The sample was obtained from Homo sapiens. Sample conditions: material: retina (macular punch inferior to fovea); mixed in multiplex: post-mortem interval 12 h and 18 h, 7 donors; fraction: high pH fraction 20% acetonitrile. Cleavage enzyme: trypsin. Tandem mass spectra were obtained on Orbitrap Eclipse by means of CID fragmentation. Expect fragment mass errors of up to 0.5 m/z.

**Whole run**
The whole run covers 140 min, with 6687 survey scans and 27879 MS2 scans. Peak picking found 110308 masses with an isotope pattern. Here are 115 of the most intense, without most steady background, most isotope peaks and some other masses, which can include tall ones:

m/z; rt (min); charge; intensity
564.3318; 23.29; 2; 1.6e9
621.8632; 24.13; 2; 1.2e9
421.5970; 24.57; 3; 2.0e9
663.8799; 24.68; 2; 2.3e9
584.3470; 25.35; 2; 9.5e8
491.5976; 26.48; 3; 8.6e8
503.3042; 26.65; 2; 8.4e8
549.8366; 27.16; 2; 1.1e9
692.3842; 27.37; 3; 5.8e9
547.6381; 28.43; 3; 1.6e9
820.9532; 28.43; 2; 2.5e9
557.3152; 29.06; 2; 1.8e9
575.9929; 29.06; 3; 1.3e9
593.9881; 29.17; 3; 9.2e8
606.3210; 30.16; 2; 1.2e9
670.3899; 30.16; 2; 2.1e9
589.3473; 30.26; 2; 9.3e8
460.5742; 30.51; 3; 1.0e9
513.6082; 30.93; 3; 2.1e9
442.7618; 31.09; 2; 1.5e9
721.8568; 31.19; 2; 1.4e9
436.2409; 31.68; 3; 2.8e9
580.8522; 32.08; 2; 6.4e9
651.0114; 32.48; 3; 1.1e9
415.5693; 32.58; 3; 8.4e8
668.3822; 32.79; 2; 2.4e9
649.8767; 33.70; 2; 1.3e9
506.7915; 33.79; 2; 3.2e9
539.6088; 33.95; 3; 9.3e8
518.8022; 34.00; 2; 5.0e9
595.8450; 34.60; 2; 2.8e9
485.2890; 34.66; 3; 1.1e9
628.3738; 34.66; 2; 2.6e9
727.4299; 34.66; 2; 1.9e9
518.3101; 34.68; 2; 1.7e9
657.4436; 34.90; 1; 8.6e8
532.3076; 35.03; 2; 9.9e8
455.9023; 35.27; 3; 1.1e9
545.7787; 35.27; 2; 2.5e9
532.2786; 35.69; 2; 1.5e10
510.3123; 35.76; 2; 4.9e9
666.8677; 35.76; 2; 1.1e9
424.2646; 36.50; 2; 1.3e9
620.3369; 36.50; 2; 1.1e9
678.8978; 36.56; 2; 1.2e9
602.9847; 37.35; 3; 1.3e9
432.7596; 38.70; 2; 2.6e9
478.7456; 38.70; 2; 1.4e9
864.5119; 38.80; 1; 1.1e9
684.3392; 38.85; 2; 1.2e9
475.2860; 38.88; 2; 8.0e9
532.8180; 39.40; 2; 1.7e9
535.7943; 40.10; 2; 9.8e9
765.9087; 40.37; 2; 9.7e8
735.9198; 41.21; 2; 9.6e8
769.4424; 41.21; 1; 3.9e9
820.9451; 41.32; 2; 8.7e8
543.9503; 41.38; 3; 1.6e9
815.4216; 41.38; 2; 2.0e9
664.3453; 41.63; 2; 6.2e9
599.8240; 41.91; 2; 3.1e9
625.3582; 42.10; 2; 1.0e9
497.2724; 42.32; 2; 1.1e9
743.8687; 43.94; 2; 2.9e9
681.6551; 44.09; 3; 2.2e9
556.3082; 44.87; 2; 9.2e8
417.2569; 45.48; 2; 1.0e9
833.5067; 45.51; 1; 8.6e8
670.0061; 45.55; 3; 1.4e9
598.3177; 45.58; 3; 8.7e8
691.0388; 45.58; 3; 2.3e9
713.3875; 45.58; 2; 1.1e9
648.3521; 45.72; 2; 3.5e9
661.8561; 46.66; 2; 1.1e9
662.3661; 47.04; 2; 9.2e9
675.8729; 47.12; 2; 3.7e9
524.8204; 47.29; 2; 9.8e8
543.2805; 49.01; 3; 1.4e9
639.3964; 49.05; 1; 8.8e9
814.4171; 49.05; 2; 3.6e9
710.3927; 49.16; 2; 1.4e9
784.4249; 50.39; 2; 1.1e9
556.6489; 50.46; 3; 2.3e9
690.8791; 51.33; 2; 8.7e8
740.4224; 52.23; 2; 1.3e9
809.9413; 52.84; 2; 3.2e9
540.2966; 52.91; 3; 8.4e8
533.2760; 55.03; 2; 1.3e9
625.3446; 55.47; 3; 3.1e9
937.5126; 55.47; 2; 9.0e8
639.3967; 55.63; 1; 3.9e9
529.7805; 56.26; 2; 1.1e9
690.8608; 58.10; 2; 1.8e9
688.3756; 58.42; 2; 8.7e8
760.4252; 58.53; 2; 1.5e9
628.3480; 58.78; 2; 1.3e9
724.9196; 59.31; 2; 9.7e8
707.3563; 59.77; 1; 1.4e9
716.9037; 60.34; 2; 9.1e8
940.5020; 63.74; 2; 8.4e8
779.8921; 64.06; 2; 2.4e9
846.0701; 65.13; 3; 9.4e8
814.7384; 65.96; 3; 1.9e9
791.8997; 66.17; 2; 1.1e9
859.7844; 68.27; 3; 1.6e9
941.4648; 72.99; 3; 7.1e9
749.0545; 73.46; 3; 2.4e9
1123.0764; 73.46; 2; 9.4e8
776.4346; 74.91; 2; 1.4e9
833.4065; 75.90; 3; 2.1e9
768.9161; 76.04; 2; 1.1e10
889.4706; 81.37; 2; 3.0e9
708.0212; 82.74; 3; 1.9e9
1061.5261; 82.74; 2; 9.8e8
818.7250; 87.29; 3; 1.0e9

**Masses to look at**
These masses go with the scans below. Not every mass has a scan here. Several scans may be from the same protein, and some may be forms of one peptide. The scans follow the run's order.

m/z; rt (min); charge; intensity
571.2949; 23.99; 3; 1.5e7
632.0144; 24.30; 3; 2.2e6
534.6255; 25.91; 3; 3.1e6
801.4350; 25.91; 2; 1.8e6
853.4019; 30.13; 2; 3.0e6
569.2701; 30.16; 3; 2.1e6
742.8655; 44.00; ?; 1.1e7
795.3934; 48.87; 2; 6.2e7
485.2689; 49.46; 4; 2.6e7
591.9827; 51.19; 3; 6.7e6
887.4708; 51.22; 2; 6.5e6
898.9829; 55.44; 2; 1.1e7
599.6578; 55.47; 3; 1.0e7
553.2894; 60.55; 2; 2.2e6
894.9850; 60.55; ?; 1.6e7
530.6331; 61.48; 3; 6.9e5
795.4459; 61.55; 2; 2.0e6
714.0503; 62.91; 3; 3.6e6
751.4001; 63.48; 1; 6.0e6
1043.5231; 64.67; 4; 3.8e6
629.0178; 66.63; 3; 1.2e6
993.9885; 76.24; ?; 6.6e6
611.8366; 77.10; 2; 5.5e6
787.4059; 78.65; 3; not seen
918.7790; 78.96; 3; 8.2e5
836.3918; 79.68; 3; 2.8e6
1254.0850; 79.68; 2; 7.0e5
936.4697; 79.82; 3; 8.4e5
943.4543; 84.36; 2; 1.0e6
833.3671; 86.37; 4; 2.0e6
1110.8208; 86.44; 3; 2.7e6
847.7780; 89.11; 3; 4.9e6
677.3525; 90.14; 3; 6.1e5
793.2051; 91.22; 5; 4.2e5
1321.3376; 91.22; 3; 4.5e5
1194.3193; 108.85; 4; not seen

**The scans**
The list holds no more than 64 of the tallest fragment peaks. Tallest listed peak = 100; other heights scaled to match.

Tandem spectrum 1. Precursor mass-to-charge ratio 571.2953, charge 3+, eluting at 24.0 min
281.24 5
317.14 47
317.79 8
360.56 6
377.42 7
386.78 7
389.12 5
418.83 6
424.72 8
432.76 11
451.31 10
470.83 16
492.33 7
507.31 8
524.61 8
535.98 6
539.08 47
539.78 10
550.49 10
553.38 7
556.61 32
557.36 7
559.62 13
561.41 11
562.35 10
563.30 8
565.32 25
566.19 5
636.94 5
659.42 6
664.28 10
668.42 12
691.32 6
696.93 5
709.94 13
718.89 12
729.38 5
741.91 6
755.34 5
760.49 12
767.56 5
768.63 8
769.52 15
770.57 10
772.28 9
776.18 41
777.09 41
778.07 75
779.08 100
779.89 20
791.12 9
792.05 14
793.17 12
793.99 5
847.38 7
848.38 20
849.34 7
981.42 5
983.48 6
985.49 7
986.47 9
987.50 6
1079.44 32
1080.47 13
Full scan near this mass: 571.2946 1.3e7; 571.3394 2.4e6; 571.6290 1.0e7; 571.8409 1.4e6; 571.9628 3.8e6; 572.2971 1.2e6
Top candidate: [+304.2071]-RGDSGSP[+15.9949]ATWTTR
Certainty: 0.75
Alternatives: something unlisted (prob. 0.25)
Source protein: Collagen alpha-3(IV) chain (COL4A3, Q01955), if the peptide is right
Labelled peaks: 317.14 = b3^2; 389.12 = b5^2; 424.72 = y7^2; 432.76 = b6^2; 565.32 = prec-H2O^3; 664.28 = y5; 668.42 = b10^2; 709.94 = b11-H2O^2; 718.89 = b11^2; 760.49 = b12-H2O^2 or b5-NH3; 769.52 = b12^2; 847.38 = b6-NH3; 848.38 = y7; 849.34 = y7 M+1; 1079.44 = y10; 1080.47 = y10 M+1

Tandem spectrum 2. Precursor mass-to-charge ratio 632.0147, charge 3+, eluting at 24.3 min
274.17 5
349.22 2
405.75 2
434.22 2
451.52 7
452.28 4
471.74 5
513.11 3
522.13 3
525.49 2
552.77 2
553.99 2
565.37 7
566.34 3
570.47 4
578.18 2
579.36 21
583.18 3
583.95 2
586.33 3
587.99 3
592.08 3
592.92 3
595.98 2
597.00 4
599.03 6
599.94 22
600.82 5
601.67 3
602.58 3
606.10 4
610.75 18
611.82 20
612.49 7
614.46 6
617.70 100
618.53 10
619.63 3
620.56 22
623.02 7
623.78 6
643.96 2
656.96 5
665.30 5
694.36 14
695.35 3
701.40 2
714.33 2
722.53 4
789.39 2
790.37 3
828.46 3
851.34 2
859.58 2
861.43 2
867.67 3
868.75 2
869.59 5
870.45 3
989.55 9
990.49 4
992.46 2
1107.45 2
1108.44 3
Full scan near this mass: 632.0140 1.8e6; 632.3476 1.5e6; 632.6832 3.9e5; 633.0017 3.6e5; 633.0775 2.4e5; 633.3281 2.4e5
Top candidate: [+304.2071]-EGHSINTR[+0.9840]ENK[+304.2071]
Certainty: 0.95
Source protein: Ataxin-2 (ATXN2, Q99700)
Labelled peaks: 451.52 = y1; 471.74 = b6^2; 565.37 = y2; 566.34 = y2 M+1; 694.36 = y3; 695.35 = y3 M+1; 828.46 = b5

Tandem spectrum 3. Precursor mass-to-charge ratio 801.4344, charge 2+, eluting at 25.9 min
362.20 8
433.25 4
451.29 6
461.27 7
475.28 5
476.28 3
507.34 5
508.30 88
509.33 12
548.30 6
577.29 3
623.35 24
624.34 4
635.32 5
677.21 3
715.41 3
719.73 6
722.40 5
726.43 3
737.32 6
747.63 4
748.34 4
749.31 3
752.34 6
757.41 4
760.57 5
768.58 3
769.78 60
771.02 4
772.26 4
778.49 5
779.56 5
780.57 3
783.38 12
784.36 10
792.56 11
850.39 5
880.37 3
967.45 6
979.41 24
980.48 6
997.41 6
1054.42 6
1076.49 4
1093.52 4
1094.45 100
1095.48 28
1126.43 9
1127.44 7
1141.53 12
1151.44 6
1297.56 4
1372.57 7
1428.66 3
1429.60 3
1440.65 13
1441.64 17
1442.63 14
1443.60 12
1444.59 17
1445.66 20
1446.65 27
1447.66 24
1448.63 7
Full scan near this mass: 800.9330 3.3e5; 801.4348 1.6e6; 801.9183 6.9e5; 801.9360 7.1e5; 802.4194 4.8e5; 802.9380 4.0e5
Top candidate: [+304.2071]-GVSSSQEN[+0.9840]GK[+304.2071]
Certainty: 0.99
Source protein: Cell adhesion molecule 4 (CADM4, Q8NFZ8)
Labelled peaks: 362.20 = b1; 451.29 = y1; 461.27 = b2; 508.30 = y2; 509.33 = y2 M+1; 548.30 = b3; 623.35 = y3; 624.34 = y3 M+1; 635.32 = b4; 722.40 = b5; 752.34 = y4; 792.56 = prec-H2O^2; 850.39 = b6; 880.37 = y5; 967.45 = y6; 979.41 = b7; 980.48 = b7 M+1; 1054.42 = y7; 1076.49 = b8-H2O; 1094.45 = b8; 1095.48 = b8 M+1; 1141.53 = y8; 1151.44 = b9

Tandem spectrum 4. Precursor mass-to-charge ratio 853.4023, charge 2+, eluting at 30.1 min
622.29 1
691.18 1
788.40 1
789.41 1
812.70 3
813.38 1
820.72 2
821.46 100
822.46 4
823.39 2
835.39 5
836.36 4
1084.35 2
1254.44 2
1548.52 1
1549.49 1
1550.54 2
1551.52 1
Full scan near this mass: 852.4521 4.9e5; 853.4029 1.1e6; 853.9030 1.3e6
Top candidate: [+304.2071]-M[+15.9949]GITEYNNQC[+57.0215]R
Certainty: 0.90
Source protein: Isoleucine--tRNA ligase, cytoplasmic (IARS1, P41252)
Labelled peaks: 622.29 = b3; 835.39 = b5-NH3

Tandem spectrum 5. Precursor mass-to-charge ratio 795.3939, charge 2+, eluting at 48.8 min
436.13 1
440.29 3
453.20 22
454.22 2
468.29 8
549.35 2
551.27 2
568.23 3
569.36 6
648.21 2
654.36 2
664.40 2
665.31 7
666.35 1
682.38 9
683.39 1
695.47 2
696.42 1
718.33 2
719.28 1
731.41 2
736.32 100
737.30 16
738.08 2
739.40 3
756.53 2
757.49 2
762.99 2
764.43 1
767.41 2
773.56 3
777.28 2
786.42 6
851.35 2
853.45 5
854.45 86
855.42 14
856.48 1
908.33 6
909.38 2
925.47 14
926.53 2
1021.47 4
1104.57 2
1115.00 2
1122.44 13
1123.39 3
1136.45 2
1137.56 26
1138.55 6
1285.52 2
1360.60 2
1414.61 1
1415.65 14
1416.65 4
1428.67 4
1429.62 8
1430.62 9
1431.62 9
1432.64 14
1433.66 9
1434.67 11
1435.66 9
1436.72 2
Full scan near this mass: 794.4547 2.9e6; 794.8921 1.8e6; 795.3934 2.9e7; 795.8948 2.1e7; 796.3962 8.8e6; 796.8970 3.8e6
Top candidate: [+304.2071]-YTLGDAPDYDR
Certainty: 0.99
Source protein: Glutathione S-transferase Mu 5 (GSTM5, P46439)
Labelled peaks: 440.29 = a1; 453.20 = y3; 454.22 = y3 M+1; 468.29 = b1; 568.23 = y4; 569.36 = b2; 648.21 = y5-NH3; 664.40 = b3-H2O; 665.31 = y5; 666.35 = y5 M+1; 682.38 = b3; 683.39 = b3 M+1; 736.32 = y6; 737.30 = y6 M+1; 739.40 = b4; 786.42 = prec-H2O^2; 854.45 = b5; 855.42 = b5 M+1; 908.33 = y8; 909.38 = y8 M+1; 925.47 = b6; 926.53 = b6 M+1; 1021.47 = y9; 1122.44 = y10; 1123.39 = y10 M+1; 1137.56 = b8; 1138.55 = b8 M+1; 1415.65 = b10; 1416.65 = b10 M+1

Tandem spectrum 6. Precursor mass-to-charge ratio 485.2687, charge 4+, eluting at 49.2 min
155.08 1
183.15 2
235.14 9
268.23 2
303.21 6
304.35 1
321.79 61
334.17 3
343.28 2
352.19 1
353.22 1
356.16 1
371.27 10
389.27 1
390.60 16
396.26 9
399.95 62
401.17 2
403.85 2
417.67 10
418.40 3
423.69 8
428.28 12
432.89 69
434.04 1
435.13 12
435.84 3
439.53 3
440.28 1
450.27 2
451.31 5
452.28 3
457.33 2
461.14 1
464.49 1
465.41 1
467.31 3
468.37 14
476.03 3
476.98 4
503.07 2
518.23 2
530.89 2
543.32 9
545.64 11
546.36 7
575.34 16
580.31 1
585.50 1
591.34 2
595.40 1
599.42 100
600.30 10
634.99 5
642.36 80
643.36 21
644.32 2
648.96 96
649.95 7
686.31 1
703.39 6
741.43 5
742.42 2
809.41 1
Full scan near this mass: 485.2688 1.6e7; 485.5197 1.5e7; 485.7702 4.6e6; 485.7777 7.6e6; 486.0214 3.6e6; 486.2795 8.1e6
Top candidate: [+304.2071]-RFPEEPHVPLEQR
Certainty: 0.99
Source protein: 5'(3')-deoxyribonucleotidase, cytosolic type (NT5C, Q8TCD5)
Labelled peaks: 303.21 = y2; 321.79 = y5^2; 371.27 = y6^2; 399.95 = b7^3; 417.67 = b4^2; 432.89 = b8^3; 599.42 = b7^2; 642.36 = y5; 643.36 = y5 M+1; 648.96 = b8^2; 741.43 = y6; 742.42 = y6 M+1

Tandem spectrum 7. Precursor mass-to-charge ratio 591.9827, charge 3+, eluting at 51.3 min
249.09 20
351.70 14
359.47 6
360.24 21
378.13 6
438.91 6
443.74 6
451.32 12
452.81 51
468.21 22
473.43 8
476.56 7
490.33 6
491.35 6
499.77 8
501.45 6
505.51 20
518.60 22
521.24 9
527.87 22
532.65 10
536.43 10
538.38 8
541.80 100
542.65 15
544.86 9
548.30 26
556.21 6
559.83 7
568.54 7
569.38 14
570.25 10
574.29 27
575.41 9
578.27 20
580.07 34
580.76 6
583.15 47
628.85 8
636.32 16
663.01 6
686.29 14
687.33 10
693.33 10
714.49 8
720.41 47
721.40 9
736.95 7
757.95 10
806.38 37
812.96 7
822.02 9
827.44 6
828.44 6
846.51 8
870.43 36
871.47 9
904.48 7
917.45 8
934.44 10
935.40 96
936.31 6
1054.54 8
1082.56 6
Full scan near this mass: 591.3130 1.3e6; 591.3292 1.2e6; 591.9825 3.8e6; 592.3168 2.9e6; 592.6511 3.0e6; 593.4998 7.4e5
Top candidate: [+304.2071]-SLSQPSPSPAGGGSQL
Certainty: 0.90
Source protein: Syntaphilin (SNPH, O15079)
Labelled peaks: 452.81 = b6^2; 505.51 = b2; 544.86 = b8^2; 574.29 = b3-H2O; 575.41 = b3-H2O M+1; 628.85 = b10^2; 686.29 = y8; 714.49 = b13^2; 720.41 = b4; 721.40 = b4 M+1; 757.95 = b14^2; 812.96 = b15-H2O^2; 822.02 = b15^2; 870.43 = y10; 871.47 = y10 M+1; 904.48 = b6; 1054.54 = y12

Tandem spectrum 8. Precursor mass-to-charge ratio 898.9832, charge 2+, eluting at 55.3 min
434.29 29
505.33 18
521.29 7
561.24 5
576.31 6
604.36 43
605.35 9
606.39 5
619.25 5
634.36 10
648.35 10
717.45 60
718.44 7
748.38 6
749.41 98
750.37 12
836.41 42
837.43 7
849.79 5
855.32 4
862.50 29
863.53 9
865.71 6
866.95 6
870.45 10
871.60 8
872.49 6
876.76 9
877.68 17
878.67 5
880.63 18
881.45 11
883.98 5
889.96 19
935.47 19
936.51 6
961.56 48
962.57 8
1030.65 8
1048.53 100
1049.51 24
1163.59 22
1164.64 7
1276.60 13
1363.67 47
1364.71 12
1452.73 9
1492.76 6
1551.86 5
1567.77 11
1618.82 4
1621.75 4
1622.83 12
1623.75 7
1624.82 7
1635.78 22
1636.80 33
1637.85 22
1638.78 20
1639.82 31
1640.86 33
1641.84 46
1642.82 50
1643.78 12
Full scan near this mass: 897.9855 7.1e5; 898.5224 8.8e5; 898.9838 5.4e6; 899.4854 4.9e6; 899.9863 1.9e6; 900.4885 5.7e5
Top candidate: [+304.2071]-ESLDLVSTSSEVAR
Certainty: 0.99
Source protein: 1-phosphatidylinositol 4,5-bisphosphate phosphodiesterase eta-2 (PLCH2, O75038)
Labelled peaks: 434.29 = b1; 521.29 = b2; 561.24 = y5; 634.36 = b3; 648.35 = y6; 749.41 = y7 or b4; 836.41 = y8; 837.43 = y8 M+1; 862.50 = b5; 863.53 = b5 M+1; 889.96 = prec-H2O^2; 935.47 = y9; 936.51 = y9 M+1; 961.56 = b6; 962.57 = b6 M+1; 1048.53 = y10; 1049.51 = y10 M+1; 1163.59 = y11; 1164.64 = y11 M+1; 1276.60 = y12; 1363.67 = y13; 1364.71 = y13 M+1; 1452.73 = b11; 1551.86 = b12; 1622.83 = b13; 1623.75 = b13 M+1

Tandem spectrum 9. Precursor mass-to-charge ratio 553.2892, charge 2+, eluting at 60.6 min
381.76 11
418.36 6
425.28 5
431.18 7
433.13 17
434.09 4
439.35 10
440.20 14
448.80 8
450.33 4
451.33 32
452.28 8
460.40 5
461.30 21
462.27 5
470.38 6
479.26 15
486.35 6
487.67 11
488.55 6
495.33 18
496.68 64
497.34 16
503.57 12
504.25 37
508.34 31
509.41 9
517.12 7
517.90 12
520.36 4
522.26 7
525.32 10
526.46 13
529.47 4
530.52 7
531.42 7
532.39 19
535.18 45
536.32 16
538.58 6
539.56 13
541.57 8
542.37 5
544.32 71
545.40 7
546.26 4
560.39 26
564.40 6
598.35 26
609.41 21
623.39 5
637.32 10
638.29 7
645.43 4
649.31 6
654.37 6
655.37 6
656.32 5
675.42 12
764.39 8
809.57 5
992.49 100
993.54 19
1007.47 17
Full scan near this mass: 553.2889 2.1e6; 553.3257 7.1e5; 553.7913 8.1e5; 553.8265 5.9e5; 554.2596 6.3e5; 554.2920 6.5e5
Top candidate: no peptide assigned

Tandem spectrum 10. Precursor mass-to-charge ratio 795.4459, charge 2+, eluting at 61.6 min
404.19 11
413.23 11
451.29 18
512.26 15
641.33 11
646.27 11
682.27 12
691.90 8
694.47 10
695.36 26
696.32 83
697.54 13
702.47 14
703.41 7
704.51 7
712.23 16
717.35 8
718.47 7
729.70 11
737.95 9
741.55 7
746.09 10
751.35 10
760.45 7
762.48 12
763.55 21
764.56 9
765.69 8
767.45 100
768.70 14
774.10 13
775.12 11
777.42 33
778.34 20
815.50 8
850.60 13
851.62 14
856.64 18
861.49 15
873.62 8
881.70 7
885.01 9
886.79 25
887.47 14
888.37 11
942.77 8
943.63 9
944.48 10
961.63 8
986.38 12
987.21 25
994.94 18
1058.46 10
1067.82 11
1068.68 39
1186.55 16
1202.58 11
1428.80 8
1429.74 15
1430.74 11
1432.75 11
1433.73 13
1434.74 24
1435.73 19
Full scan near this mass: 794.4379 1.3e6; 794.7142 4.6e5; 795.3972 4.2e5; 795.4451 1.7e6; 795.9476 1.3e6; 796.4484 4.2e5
Top candidate: [+304.2071]-VQGLLEEEAAAR
Certainty: 0.90
Source protein: Sterile alpha motif domain-containing protein 1 (SAMD1, Q6SPF0)
Labelled peaks: 404.19 = b1; 646.27 = y6; 702.47 = b4; 703.41 = b4 M+1; 815.50 = b5; 944.48 = b6; 1058.46 = y10; 1186.55 = y11; 1202.58 = b8

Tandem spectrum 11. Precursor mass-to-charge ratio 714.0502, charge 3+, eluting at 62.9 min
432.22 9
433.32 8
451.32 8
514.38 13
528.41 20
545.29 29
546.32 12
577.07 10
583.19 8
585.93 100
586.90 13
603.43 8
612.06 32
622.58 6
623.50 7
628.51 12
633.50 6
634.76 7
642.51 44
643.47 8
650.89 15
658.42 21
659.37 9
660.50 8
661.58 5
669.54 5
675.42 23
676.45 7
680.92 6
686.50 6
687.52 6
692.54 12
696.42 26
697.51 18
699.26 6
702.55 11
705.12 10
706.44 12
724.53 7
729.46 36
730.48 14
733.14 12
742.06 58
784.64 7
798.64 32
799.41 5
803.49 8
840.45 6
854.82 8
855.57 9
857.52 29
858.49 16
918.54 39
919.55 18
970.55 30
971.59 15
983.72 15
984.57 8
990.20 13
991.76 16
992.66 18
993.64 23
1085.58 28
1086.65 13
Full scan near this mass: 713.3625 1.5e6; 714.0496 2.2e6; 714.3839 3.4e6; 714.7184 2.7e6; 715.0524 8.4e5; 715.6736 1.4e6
Top candidate: [+304.2071]-QLEQDHDLQAILQER
Certainty: 0.99
Source protein: ATP-dependent RNA helicase A (DHX9, Q08211)
Labelled peaks: 432.22 = y3; 433.32 = b1; 528.41 = b2-H2O or b6^2; 545.29 = y4; 585.93 = b7^2; 612.06 = y10^2; 633.50 = b8-H2O^2; 642.51 = b8^2; 658.42 = y5; 659.37 = y5 M+1; 669.54 = y11^2; 675.42 = b3; 676.45 = b3 M+1; 706.44 = b9^2; 724.53 = y12-H2O^2; 729.46 = y6; 730.48 = y6 M+1; 742.06 = b10^2; 798.64 = b11^2; 803.49 = b4; 840.45 = y7-NH3; 857.52 = y7; 858.49 = y7 M+1; 918.54 = b5; 919.55 = b5 M+1; 970.55 = y8; 971.59 = y8 M+1; 983.72 = b14^2; 1085.58 = y9; 1086.65 = y9 M+1

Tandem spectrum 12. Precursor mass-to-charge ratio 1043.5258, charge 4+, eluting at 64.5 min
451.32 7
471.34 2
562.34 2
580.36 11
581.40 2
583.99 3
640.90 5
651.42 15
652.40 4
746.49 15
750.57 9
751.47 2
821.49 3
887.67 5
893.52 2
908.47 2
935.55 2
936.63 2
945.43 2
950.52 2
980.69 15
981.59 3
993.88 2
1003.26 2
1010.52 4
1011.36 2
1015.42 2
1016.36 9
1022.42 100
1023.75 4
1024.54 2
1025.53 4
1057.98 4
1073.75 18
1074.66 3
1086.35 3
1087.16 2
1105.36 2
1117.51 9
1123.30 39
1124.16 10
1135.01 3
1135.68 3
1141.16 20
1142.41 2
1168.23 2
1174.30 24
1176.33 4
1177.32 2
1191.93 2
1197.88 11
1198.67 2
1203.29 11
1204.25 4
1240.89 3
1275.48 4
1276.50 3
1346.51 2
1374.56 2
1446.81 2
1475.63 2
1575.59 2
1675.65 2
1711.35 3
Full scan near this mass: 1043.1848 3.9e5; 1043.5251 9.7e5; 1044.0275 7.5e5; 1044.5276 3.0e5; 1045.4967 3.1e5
Top candidate: [+304.2071]-GPTPQRPGANPNPGQSVSVVC[+57.0215]PMEEEEEAAVAEK[+304.2071] isolated at M+1
Certainty: 0.95
Source protein: Syntaphilin (SNPH, O15079)
Labelled peaks: 451.32 = y1; 471.34 = b6^2; 562.34 = y2-H2O; 580.36 = y2; 581.40 = y2 M+1; 583.99 = b9^2; 651.42 = y3; 652.40 = y3 M+1; 746.49 = b12^2; 750.57 = y4; 751.47 = y4 M+1; 821.49 = y5; 887.67 = b15^2; 980.69 = b17^2; 1073.75 = b19^2; 1123.30 = b20^2; 1203.29 = b21^2

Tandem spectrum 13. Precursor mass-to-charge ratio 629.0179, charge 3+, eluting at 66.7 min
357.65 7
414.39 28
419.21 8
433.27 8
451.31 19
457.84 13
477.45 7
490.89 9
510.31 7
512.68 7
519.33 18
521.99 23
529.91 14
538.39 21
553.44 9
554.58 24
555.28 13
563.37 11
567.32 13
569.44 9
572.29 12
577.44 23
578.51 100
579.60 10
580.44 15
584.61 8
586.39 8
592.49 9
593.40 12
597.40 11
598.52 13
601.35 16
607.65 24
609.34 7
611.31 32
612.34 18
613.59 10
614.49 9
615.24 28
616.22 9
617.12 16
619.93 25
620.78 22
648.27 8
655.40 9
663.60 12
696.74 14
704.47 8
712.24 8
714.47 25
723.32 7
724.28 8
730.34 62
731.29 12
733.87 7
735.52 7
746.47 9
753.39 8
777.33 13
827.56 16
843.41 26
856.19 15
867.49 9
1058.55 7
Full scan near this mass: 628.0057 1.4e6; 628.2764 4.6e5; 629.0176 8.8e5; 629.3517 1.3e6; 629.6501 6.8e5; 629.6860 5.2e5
Top candidate: [+304.2071]-QPAIISQLDPVN[+0.9840]ER
Certainty: 0.85
Alternatives: something unlisted (prob. 0.15)
Source protein: ATP-dependent RNA helicase A (DHX9, Q08211)
Labelled peaks: 419.21 = y3; 433.27 = b1; 521.99 = b7^2; 529.91 = y9^2; 578.51 = b8^2; 586.39 = y10^2; 601.35 = b3; 615.24 = y5; 616.22 = y5 M+1; 714.47 = b4; 730.34 = y6; 731.29 = y6 M+1; 733.87 = b11^2; 827.56 = b5; 843.41 = y7; 856.19 = b13^2; 1058.55 = y9

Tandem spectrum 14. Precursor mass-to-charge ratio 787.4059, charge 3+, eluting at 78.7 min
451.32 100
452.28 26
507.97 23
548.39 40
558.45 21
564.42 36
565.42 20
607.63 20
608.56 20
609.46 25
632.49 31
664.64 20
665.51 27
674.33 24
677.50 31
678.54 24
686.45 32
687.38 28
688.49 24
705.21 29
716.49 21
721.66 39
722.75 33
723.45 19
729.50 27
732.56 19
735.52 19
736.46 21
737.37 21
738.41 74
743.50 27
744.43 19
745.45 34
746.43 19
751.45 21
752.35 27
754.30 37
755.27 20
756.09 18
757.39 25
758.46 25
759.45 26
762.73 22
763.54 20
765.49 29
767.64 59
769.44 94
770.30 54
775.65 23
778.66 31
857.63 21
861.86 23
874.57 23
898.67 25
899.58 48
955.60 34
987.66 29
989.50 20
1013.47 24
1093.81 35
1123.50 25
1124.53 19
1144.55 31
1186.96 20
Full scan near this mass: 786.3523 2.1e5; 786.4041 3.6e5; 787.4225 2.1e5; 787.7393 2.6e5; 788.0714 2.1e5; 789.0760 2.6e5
Top candidate: [+304.2071]-VDILEN[+0.9840]QVMDNHMELVR
Certainty: 0.95
Source protein: Glutathione S-transferase Mu 5 (GSTM5, P46439)
Labelled peaks: 632.49 = b3; 665.51 = b9-H2O^2; 674.33 = b9^2; 686.45 = y11^2; 745.45 = b4; 746.43 = b4 M+1; 857.63 = b12^2; 874.57 = b5; 898.67 = y7; 987.66 = b14^2; 989.50 = b6; 1013.47 = y8; 1093.81 = b16^2; 1144.55 = y9

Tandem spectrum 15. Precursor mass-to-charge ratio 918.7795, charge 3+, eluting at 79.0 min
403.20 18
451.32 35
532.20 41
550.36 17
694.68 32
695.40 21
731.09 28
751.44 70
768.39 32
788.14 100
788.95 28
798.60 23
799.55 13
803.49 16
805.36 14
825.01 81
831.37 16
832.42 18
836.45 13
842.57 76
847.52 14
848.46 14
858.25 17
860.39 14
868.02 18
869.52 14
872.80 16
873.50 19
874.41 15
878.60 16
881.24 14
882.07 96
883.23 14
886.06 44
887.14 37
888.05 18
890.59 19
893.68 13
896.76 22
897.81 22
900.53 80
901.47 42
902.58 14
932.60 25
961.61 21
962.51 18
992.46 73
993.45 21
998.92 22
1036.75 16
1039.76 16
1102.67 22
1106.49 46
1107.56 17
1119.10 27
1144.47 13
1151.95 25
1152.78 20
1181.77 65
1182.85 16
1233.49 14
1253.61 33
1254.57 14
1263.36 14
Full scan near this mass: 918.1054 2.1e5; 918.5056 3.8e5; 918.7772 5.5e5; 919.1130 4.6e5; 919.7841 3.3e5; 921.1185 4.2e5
Top candidate: [+304.2071]-HIFTEPDEDLFNPDYVEVDR
Certainty: 0.90
Source protein: Chromodomain-helicase-DNA-binding protein 6 (CHD6, Q8TD26)
Labelled peaks: 751.44 = b10^2; 803.49 = b4; 825.01 = b11^2; 882.07 = b12^2; 932.60 = b5; 992.46 = y8; 993.45 = y8 M+1; 1106.49 = y9; 1107.56 = y9 M+1; 1119.10 = b16^2; 1144.47 = b7; 1233.49 = b18^2; 1253.61 = y10; 1254.57 = y10 M+1

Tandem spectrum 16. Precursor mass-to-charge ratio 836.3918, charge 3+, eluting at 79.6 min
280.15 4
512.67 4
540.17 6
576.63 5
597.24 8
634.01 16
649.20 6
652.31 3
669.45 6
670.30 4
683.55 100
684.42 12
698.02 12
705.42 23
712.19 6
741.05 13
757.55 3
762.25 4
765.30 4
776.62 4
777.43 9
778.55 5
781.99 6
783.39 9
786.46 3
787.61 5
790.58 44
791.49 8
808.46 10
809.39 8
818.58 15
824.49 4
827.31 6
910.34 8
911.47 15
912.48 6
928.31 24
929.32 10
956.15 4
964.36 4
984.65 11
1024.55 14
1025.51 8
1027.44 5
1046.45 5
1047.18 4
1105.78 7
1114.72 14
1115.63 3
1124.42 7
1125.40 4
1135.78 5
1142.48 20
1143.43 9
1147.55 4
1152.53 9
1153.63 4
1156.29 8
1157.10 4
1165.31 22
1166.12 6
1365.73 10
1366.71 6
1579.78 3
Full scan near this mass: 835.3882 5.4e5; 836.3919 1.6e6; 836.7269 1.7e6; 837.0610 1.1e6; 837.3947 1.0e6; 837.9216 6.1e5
Top candidate: [+304.2071]-DYSLQIQNVDVTDDGPYTC[+57.0215]
Certainty: 0.99
Source protein: Neuronal growth regulator 1 (NEGR1, Q7Z3B1)
Labelled peaks: 280.15 = y2; 540.17 = y4; 597.24 = y5; 634.01 = b8^2; 652.31 = b3-H2O; 683.55 = b9^2; 712.19 = y6; 741.05 = b10^2; 783.39 = b4; 790.58 = b11^2; 827.31 = y7; 910.34 = y8-H2O; 911.47 = b5; 912.48 = b5 M+1; 928.31 = y8; 929.32 = y8 M+1; 956.15 = b14^2; 984.65 = b15^2; 1024.55 = b6; 1025.51 = b6 M+1; 1027.44 = y9; 1114.72 = b17^2; 1124.42 = y10-H2O; 1125.40 = y10-H2O M+1; 1142.48 = y10; 1143.43 = y10 M+1; 1152.53 = b7; 1153.63 = b7 M+1; 1156.29 = b18-H2O^2; 1165.31 = b18^2; 1365.73 = b9; 1366.71 = b9 M+1; 1579.78 = b11

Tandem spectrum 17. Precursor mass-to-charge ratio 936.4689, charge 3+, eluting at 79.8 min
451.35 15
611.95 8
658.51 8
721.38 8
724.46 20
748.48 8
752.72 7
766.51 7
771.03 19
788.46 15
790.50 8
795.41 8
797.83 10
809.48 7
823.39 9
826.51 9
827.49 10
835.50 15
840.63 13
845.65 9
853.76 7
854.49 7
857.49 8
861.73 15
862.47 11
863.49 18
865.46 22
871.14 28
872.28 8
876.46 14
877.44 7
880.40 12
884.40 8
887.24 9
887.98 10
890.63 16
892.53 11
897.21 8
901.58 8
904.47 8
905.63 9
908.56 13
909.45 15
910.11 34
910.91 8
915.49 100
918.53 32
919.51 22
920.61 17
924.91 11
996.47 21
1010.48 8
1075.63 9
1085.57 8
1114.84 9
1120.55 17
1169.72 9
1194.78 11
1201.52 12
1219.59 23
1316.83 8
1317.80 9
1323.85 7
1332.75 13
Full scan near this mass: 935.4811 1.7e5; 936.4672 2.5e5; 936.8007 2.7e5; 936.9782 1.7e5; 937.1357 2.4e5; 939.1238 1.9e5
Against scan 11, the neutral mass is about 667.26 Da heavier. Shared peaks include scan 11's y5, y7, y9 and y10^2. Shifted by that mass, divided by the ion's charge: scan 11's b10^2 to 1075.63 (b15^2 here).
Top candidate: [+304.2071]-N[+0.9840]ELM[+15.9949]YQLEQDHDLQAILQER
Certainty: 0.95
Source protein: ATP-dependent RNA helicase A (DHX9, Q08211)
Labelled peaks: 611.95 = y10^2; 658.51 = y5; 797.83 = y13^2; 809.48 = b4; 854.49 = y14^2; 857.49 = y7; 918.53 = y15^2; 1075.63 = b15^2; 1085.57 = y9; 1194.78 = y19^2

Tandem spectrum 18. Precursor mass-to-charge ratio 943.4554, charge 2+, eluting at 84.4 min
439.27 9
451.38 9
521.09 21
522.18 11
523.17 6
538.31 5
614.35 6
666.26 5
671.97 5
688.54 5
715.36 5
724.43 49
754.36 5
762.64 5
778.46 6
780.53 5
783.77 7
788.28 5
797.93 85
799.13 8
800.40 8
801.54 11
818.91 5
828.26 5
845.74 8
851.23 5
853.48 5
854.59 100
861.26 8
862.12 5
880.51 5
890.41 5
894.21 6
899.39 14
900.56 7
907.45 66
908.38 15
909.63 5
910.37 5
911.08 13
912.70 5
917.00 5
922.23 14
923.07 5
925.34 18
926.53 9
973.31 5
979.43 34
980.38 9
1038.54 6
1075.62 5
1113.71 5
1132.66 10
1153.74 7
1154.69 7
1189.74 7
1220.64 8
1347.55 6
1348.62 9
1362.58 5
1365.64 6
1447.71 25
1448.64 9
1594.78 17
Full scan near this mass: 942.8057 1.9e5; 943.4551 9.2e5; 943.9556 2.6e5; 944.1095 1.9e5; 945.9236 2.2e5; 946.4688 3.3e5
Top candidate: [+304.2071]-EMNDLPDTQVFIC[+57.0215]
Certainty: 0.90
Source protein: 5'(3')-deoxyribonucleotidase, cytosolic type (NT5C, Q8TCD5)
Labelled peaks: 439.27 = y3; 538.31 = y4; 666.26 = y5; 890.41 = b5-NH3; 907.45 = b5; 908.38 = b5 M+1; 979.43 = y8; 980.38 = y8 M+1; 1220.64 = b8; 1348.62 = b9; 1447.71 = b10; 1448.64 = b10 M+1; 1594.78 = b11

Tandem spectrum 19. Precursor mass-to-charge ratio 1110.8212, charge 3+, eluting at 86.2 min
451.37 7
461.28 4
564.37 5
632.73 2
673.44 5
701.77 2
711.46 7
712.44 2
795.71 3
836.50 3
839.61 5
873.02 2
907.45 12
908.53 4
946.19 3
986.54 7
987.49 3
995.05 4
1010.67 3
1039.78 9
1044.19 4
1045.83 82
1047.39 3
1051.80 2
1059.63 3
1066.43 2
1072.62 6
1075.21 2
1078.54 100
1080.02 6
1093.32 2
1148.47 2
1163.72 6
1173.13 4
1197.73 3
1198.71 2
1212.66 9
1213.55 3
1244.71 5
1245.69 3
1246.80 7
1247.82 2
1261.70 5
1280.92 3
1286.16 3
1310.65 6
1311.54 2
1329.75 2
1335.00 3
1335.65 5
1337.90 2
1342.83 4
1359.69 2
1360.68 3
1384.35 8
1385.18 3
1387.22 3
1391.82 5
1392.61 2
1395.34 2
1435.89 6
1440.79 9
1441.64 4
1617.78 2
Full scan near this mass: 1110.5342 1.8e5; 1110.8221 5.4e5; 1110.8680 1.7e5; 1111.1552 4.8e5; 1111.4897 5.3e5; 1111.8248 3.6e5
Top candidate: [+304.2071]-RPDYAPMES[+79.9663]S[+79.9663]DEEDEEFQFIK[+304.2071]
Certainty: 0.98
Source protein: Microfibrillar-associated protein 1 (MFAP1, P55081)
Labelled peaks: 451.37 = y1; 461.28 = b1; 564.37 = y2; 673.44 = b3; 711.46 = y3; 712.44 = y3 M+1; 836.50 = b4; 839.61 = y4; 873.02 = b12-H3PO4^2; 907.45 = b5; 908.53 = b5 M+1; 995.05 = b14-H3PO4^2; 1059.63 = b15-H3PO4^2; 1078.54 = prec-H3PO4^3; 1173.13 = b16^2; 1197.73 = b17-H3PO4^2; 1212.66 = y16^2; 1244.71 = y7; 1245.69 = y7 M+1; 1261.70 = b18-H3PO4^2; 1310.65 = b18^2; 1329.75 = y18^2; 1335.00 = b19-H3PO4^2; 1359.69 = y8; 1384.35 = b19^2; 1391.82 = b20-H3PO4^2; 1440.79 = b20^2; 1617.78 = y10

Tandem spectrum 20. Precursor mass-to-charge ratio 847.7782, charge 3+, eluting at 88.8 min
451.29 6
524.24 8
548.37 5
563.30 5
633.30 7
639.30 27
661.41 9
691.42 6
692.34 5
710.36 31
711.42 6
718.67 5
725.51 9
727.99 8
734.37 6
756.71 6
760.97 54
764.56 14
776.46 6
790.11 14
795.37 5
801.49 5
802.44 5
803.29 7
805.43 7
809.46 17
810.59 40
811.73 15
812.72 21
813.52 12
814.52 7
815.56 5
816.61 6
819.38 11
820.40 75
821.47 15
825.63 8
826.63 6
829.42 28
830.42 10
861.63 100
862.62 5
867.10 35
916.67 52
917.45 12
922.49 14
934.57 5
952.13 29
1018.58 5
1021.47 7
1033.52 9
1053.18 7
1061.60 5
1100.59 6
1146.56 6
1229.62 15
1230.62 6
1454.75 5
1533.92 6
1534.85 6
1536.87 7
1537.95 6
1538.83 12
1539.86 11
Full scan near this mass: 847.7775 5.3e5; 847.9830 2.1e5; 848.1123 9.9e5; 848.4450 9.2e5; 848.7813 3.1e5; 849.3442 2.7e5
Top candidate: [+304.2071]-GAEEEPPPPLQAVLVADSFDR
Certainty: 0.99
Source protein: Translation initiation factor eIF2B subunit epsilon (EIF2B5, Q13144)
Labelled peaks: 524.24 = y4; 639.30 = y5; 661.41 = b10^2; 691.42 = b4; 710.36 = y6; 711.42 = y6 M+1; 725.51 = b11^2; 760.97 = b12^2; 764.56 = y14^2; 801.49 = b13-H2O^2; 802.44 = b5-H2O; 809.46 = y7; 810.59 = b13^2; 812.72 = y15^2; 820.40 = b5; 821.47 = b5 M+1; 861.63 = y16^2; 867.10 = b14^2; 916.67 = b15^2; 922.49 = y8; 952.13 = b16^2; 1021.47 = y9; 1053.18 = b18^2

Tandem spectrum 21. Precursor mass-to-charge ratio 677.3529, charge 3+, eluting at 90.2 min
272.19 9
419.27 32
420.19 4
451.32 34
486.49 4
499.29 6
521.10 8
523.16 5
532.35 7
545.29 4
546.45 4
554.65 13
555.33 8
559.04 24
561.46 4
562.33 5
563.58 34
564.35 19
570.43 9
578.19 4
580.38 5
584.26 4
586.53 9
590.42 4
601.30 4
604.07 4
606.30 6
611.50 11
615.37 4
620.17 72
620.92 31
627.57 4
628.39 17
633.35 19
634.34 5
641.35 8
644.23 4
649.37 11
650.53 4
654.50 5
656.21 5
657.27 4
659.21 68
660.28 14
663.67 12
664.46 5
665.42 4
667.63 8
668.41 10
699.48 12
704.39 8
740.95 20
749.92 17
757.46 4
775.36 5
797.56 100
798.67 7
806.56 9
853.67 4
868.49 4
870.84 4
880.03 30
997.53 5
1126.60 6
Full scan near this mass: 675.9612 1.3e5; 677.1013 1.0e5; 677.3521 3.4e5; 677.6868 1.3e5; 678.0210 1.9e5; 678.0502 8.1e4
Top candidate: [+304.2071]-DLYTAEEEAATLFPR
Certainty: 0.99
Source protein: Chromodomain-helicase-DNA-binding protein 6 (CHD6, Q8TD26)
Labelled peaks: 272.19 = y2; 419.27 = y3; 532.35 = y4; 554.65 = b7-H2O^2; 563.58 = b7^2; 615.37 = y5-H2O; 628.39 = b8^2; 633.35 = y5; 634.34 = y5 M+1; 663.67 = b9^2; 699.48 = b10^2; 704.39 = y6; 775.36 = y7; 797.56 = b4 or b12-H2O^2; 868.49 = b5; 880.03 = b13^2; 997.53 = b6; 1126.60 = b7

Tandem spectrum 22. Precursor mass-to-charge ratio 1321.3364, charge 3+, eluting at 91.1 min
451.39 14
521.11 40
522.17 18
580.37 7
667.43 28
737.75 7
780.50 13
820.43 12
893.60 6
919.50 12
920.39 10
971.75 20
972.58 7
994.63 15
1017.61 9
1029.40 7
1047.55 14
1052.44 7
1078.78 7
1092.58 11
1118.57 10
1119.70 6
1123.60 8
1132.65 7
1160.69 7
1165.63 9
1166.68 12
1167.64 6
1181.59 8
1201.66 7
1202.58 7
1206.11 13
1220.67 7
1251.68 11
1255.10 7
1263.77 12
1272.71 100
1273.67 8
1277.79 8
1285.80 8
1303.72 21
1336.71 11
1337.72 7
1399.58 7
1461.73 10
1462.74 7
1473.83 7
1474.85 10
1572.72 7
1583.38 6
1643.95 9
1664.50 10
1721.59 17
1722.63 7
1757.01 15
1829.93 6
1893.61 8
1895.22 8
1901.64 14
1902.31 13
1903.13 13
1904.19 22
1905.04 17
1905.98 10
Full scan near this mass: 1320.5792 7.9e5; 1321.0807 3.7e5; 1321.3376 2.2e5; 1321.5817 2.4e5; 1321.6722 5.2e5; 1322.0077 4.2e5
Top candidate: [+304.2071]-EEQEVQATLESEEVDLNAGLHGNWTLENAK[+304.2071]
Certainty: 0.90
Source protein: ATP-dependent RNA helicase A (DHX9, Q08211)
Labelled peaks: 451.39 = y1; 820.43 = b4; 919.50 = b5; 971.75 = y15^2; 1047.55 = b6; 1078.78 = y17^2; 1118.57 = b7; 1119.70 = b7 M+1; 1165.63 = y7; 1201.66 = b8-H2O; 1202.58 = b8-NH3; 1336.71 = y9; 1337.72 = y9 M+1; 1461.73 = b10; 1462.74 = b10 M+1; 1473.83 = y10; 1643.95 = y12

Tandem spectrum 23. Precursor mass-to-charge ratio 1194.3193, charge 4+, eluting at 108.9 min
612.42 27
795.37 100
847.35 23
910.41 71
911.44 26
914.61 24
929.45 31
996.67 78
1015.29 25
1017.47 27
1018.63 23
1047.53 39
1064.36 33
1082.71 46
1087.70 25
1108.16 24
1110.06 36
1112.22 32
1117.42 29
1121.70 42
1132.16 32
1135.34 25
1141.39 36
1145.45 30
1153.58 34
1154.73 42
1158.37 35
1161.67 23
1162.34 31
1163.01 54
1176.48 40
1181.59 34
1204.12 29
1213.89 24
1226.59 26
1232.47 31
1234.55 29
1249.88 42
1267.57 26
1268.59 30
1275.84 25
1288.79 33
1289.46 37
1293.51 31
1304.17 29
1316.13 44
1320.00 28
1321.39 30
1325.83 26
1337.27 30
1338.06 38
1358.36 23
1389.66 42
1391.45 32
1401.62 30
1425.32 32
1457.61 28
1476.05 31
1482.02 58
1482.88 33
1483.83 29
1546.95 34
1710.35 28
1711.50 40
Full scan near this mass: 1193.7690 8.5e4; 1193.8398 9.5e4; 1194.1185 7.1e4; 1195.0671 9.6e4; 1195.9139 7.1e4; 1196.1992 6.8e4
Top candidate: [+304.2071]-EK[+304.2071]DLEPWDAGELTANEELEALENDVSNGWDPNDM[+15.9949]FR isolated at M+1
Certainty: 0.75
Alternatives: [+304.2071]-EK[+304.2071]DLEPWDAGELTANEELEALENDVSNGWDP[+15.9949]NDMFR isolated at M+1 (prob. 0.15)
The fragments leave the site open.
Source protein: Ataxin-2 (ATXN2, Q99700)
Labelled peaks for the first candidate: 612.42 = b5^2; 795.37 = y6; 847.35 = b9^2; 910.41 = y7; 911.44 = y7 M+1; 996.67 = b12^2; 1082.71 = b14^2; 1153.58 = y9; 1204.12 = b16^2; 1267.57 = y10; 1268.59 = b17^2; 1389.66 = b19^2; 1391.45 = y24^2; 1425.32 = b20^2; 1482.02 = b21^2; 1710.35 = b25^2

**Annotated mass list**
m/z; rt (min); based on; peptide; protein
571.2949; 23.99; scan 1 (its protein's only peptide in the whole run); [+304.2071]-RGDSGSP[+15.9949]ATWTTR (uncertain); COL4A3, if the peptide is right (rests on one peptide)
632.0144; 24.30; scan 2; [+304.2071]-EGHSINTR[+0.9840]ENK[+304.2071]; ATXN2
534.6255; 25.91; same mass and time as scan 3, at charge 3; [+304.2071]-GVSSSQEN[+0.9840]GK[+304.2071]; CADM4
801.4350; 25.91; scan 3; [+304.2071]-GVSSSQEN[+0.9840]GK[+304.2071]; CADM4
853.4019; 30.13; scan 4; [+304.2071]-M[+15.9949]GITEYNNQC[+57.0215]R; IARS1
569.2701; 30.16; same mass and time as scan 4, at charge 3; [+304.2071]-M[+15.9949]GITEYNNQC[+57.0215]R; IARS1
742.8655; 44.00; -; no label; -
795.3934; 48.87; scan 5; [+304.2071]-YTLGDAPDYDR; GSTM5
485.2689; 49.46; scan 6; [+304.2071]-RFPEEPHVPLEQR; NT5C
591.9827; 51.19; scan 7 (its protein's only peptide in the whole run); [+304.2071]-SLSQPSPSPAGGGSQL; SNPH (rests on one peptide)
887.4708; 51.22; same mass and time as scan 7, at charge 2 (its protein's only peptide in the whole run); [+304.2071]-SLSQPSPSPAGGGSQL; SNPH (rests on one peptide)
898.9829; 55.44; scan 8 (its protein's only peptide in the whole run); [+304.2071]-ESLDLVSTSSEVAR; PLCH2 (rests on one peptide)
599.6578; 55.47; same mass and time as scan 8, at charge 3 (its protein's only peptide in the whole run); [+304.2071]-ESLDLVSTSSEVAR; PLCH2 (rests on one peptide)
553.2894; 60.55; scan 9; no label; -
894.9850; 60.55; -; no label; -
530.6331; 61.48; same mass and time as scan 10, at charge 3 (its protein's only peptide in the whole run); [+304.2071]-VQGLLEEEAAAR; SAMD1 (rests on one peptide)
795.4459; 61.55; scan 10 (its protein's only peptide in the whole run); [+304.2071]-VQGLLEEEAAAR; SAMD1 (rests on one peptide)
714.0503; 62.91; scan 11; [+304.2071]-QLEQDHDLQAILQER; DHX9
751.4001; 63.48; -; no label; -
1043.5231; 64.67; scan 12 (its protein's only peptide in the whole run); [+304.2071]-GPTPQRPGANPNPGQSVSVVC[+57.0215]PMEEEEEAAVAEK[+304.2071] isolated at M+1; SNPH (rests on one peptide)
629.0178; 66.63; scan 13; [+304.2071]-QPAIISQLDPVN[+0.9840]ER; DHX9
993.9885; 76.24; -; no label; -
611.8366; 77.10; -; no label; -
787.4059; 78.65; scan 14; [+304.2071]-VDILEN[+0.9840]QVMDNHMELVR; GSTM5
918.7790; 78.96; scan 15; [+304.2071]-HIFTEPDEDLFNPDYVEVDR; CHD6
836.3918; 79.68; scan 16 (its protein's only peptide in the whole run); [+304.2071]-DYSLQIQNVDVTDDGPYTC[+57.0215]; NEGR1 (rests on one peptide)
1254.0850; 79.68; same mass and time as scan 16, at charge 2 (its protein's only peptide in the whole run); [+304.2071]-DYSLQIQNVDVTDDGPYTC[+57.0215]; NEGR1 (rests on one peptide)
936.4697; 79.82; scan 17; [+304.2071]-N[+0.9840]ELM[+15.9949]YQLEQDHDLQAILQER; DHX9
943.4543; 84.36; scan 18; [+304.2071]-EMNDLPDTQVFIC[+57.0215]; NT5C
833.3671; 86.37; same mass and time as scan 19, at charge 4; [+304.2071]-RPDYAPMES[+79.9663]S[+79.9663]DEEDEEFQFIK[+304.2071]; MFAP1
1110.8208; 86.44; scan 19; [+304.2071]-RPDYAPMES[+79.9663]S[+79.9663]DEEDEEFQFIK[+304.2071]; MFAP1
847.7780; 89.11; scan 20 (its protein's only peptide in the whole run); [+304.2071]-GAEEEPPPPLQAVLVADSFDR; EIF2B5 (rests on one peptide)
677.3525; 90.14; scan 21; [+304.2071]-DLYTAEEEAATLFPR; CHD6
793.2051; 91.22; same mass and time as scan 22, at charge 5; [+304.2071]-EEQEVQATLESEEVDLNAGLHGNWTLENAK[+304.2071]; DHX9
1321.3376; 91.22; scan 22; [+304.2071]-EEQEVQATLESEEVDLNAGLHGNWTLENAK[+304.2071]; DHX9
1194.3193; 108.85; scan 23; [+304.2071]-EK[+304.2071]DLEPWDAGELTANEELEALENDVSNGWDPNDM[+15.9949]FR isolated at M+1 (site uncertain); ATXN2

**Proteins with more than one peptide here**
- Scans 2 and 23: 2 peptides of Ataxin-2 (ATXN2, Q99700). These scans cover residues 368-403 and 482-492 of its 1313 residues.
- Scans 5 and 14: 2 peptides of Glutathione S-transferase Mu 5 (GSTM5, P46439). These scans cover residues 33-43 and 97-113 of its 218 residues.
- Scans 6 and 18: 2 peptides of 5'(3')-deoxyribonucleotidase, cytosolic type (NT5C, Q8TCD5). These scans cover residues 29-41 and 86-98 of its 201 residues.
- Scans 7 and 12: 2 peptides of Syntaphilin (SNPH, O15079). These scans cover residues 382-415 and 479-494 of its 494 residues.
- Scans 11, 13, 17 and 22: 4 peptides of ATP-dependent RNA helicase A (DHX9, Q08211). These scans cover residues 153-182, 366-385 and 1117-1130 of its 1270 residues.
- Scans 15 and 21: 2 peptides of Chromodomain-helicase-DNA-binding protein 6 (CHD6, Q8TD26). These scans cover residues 60-74 and 360-379 of its 2715 residues.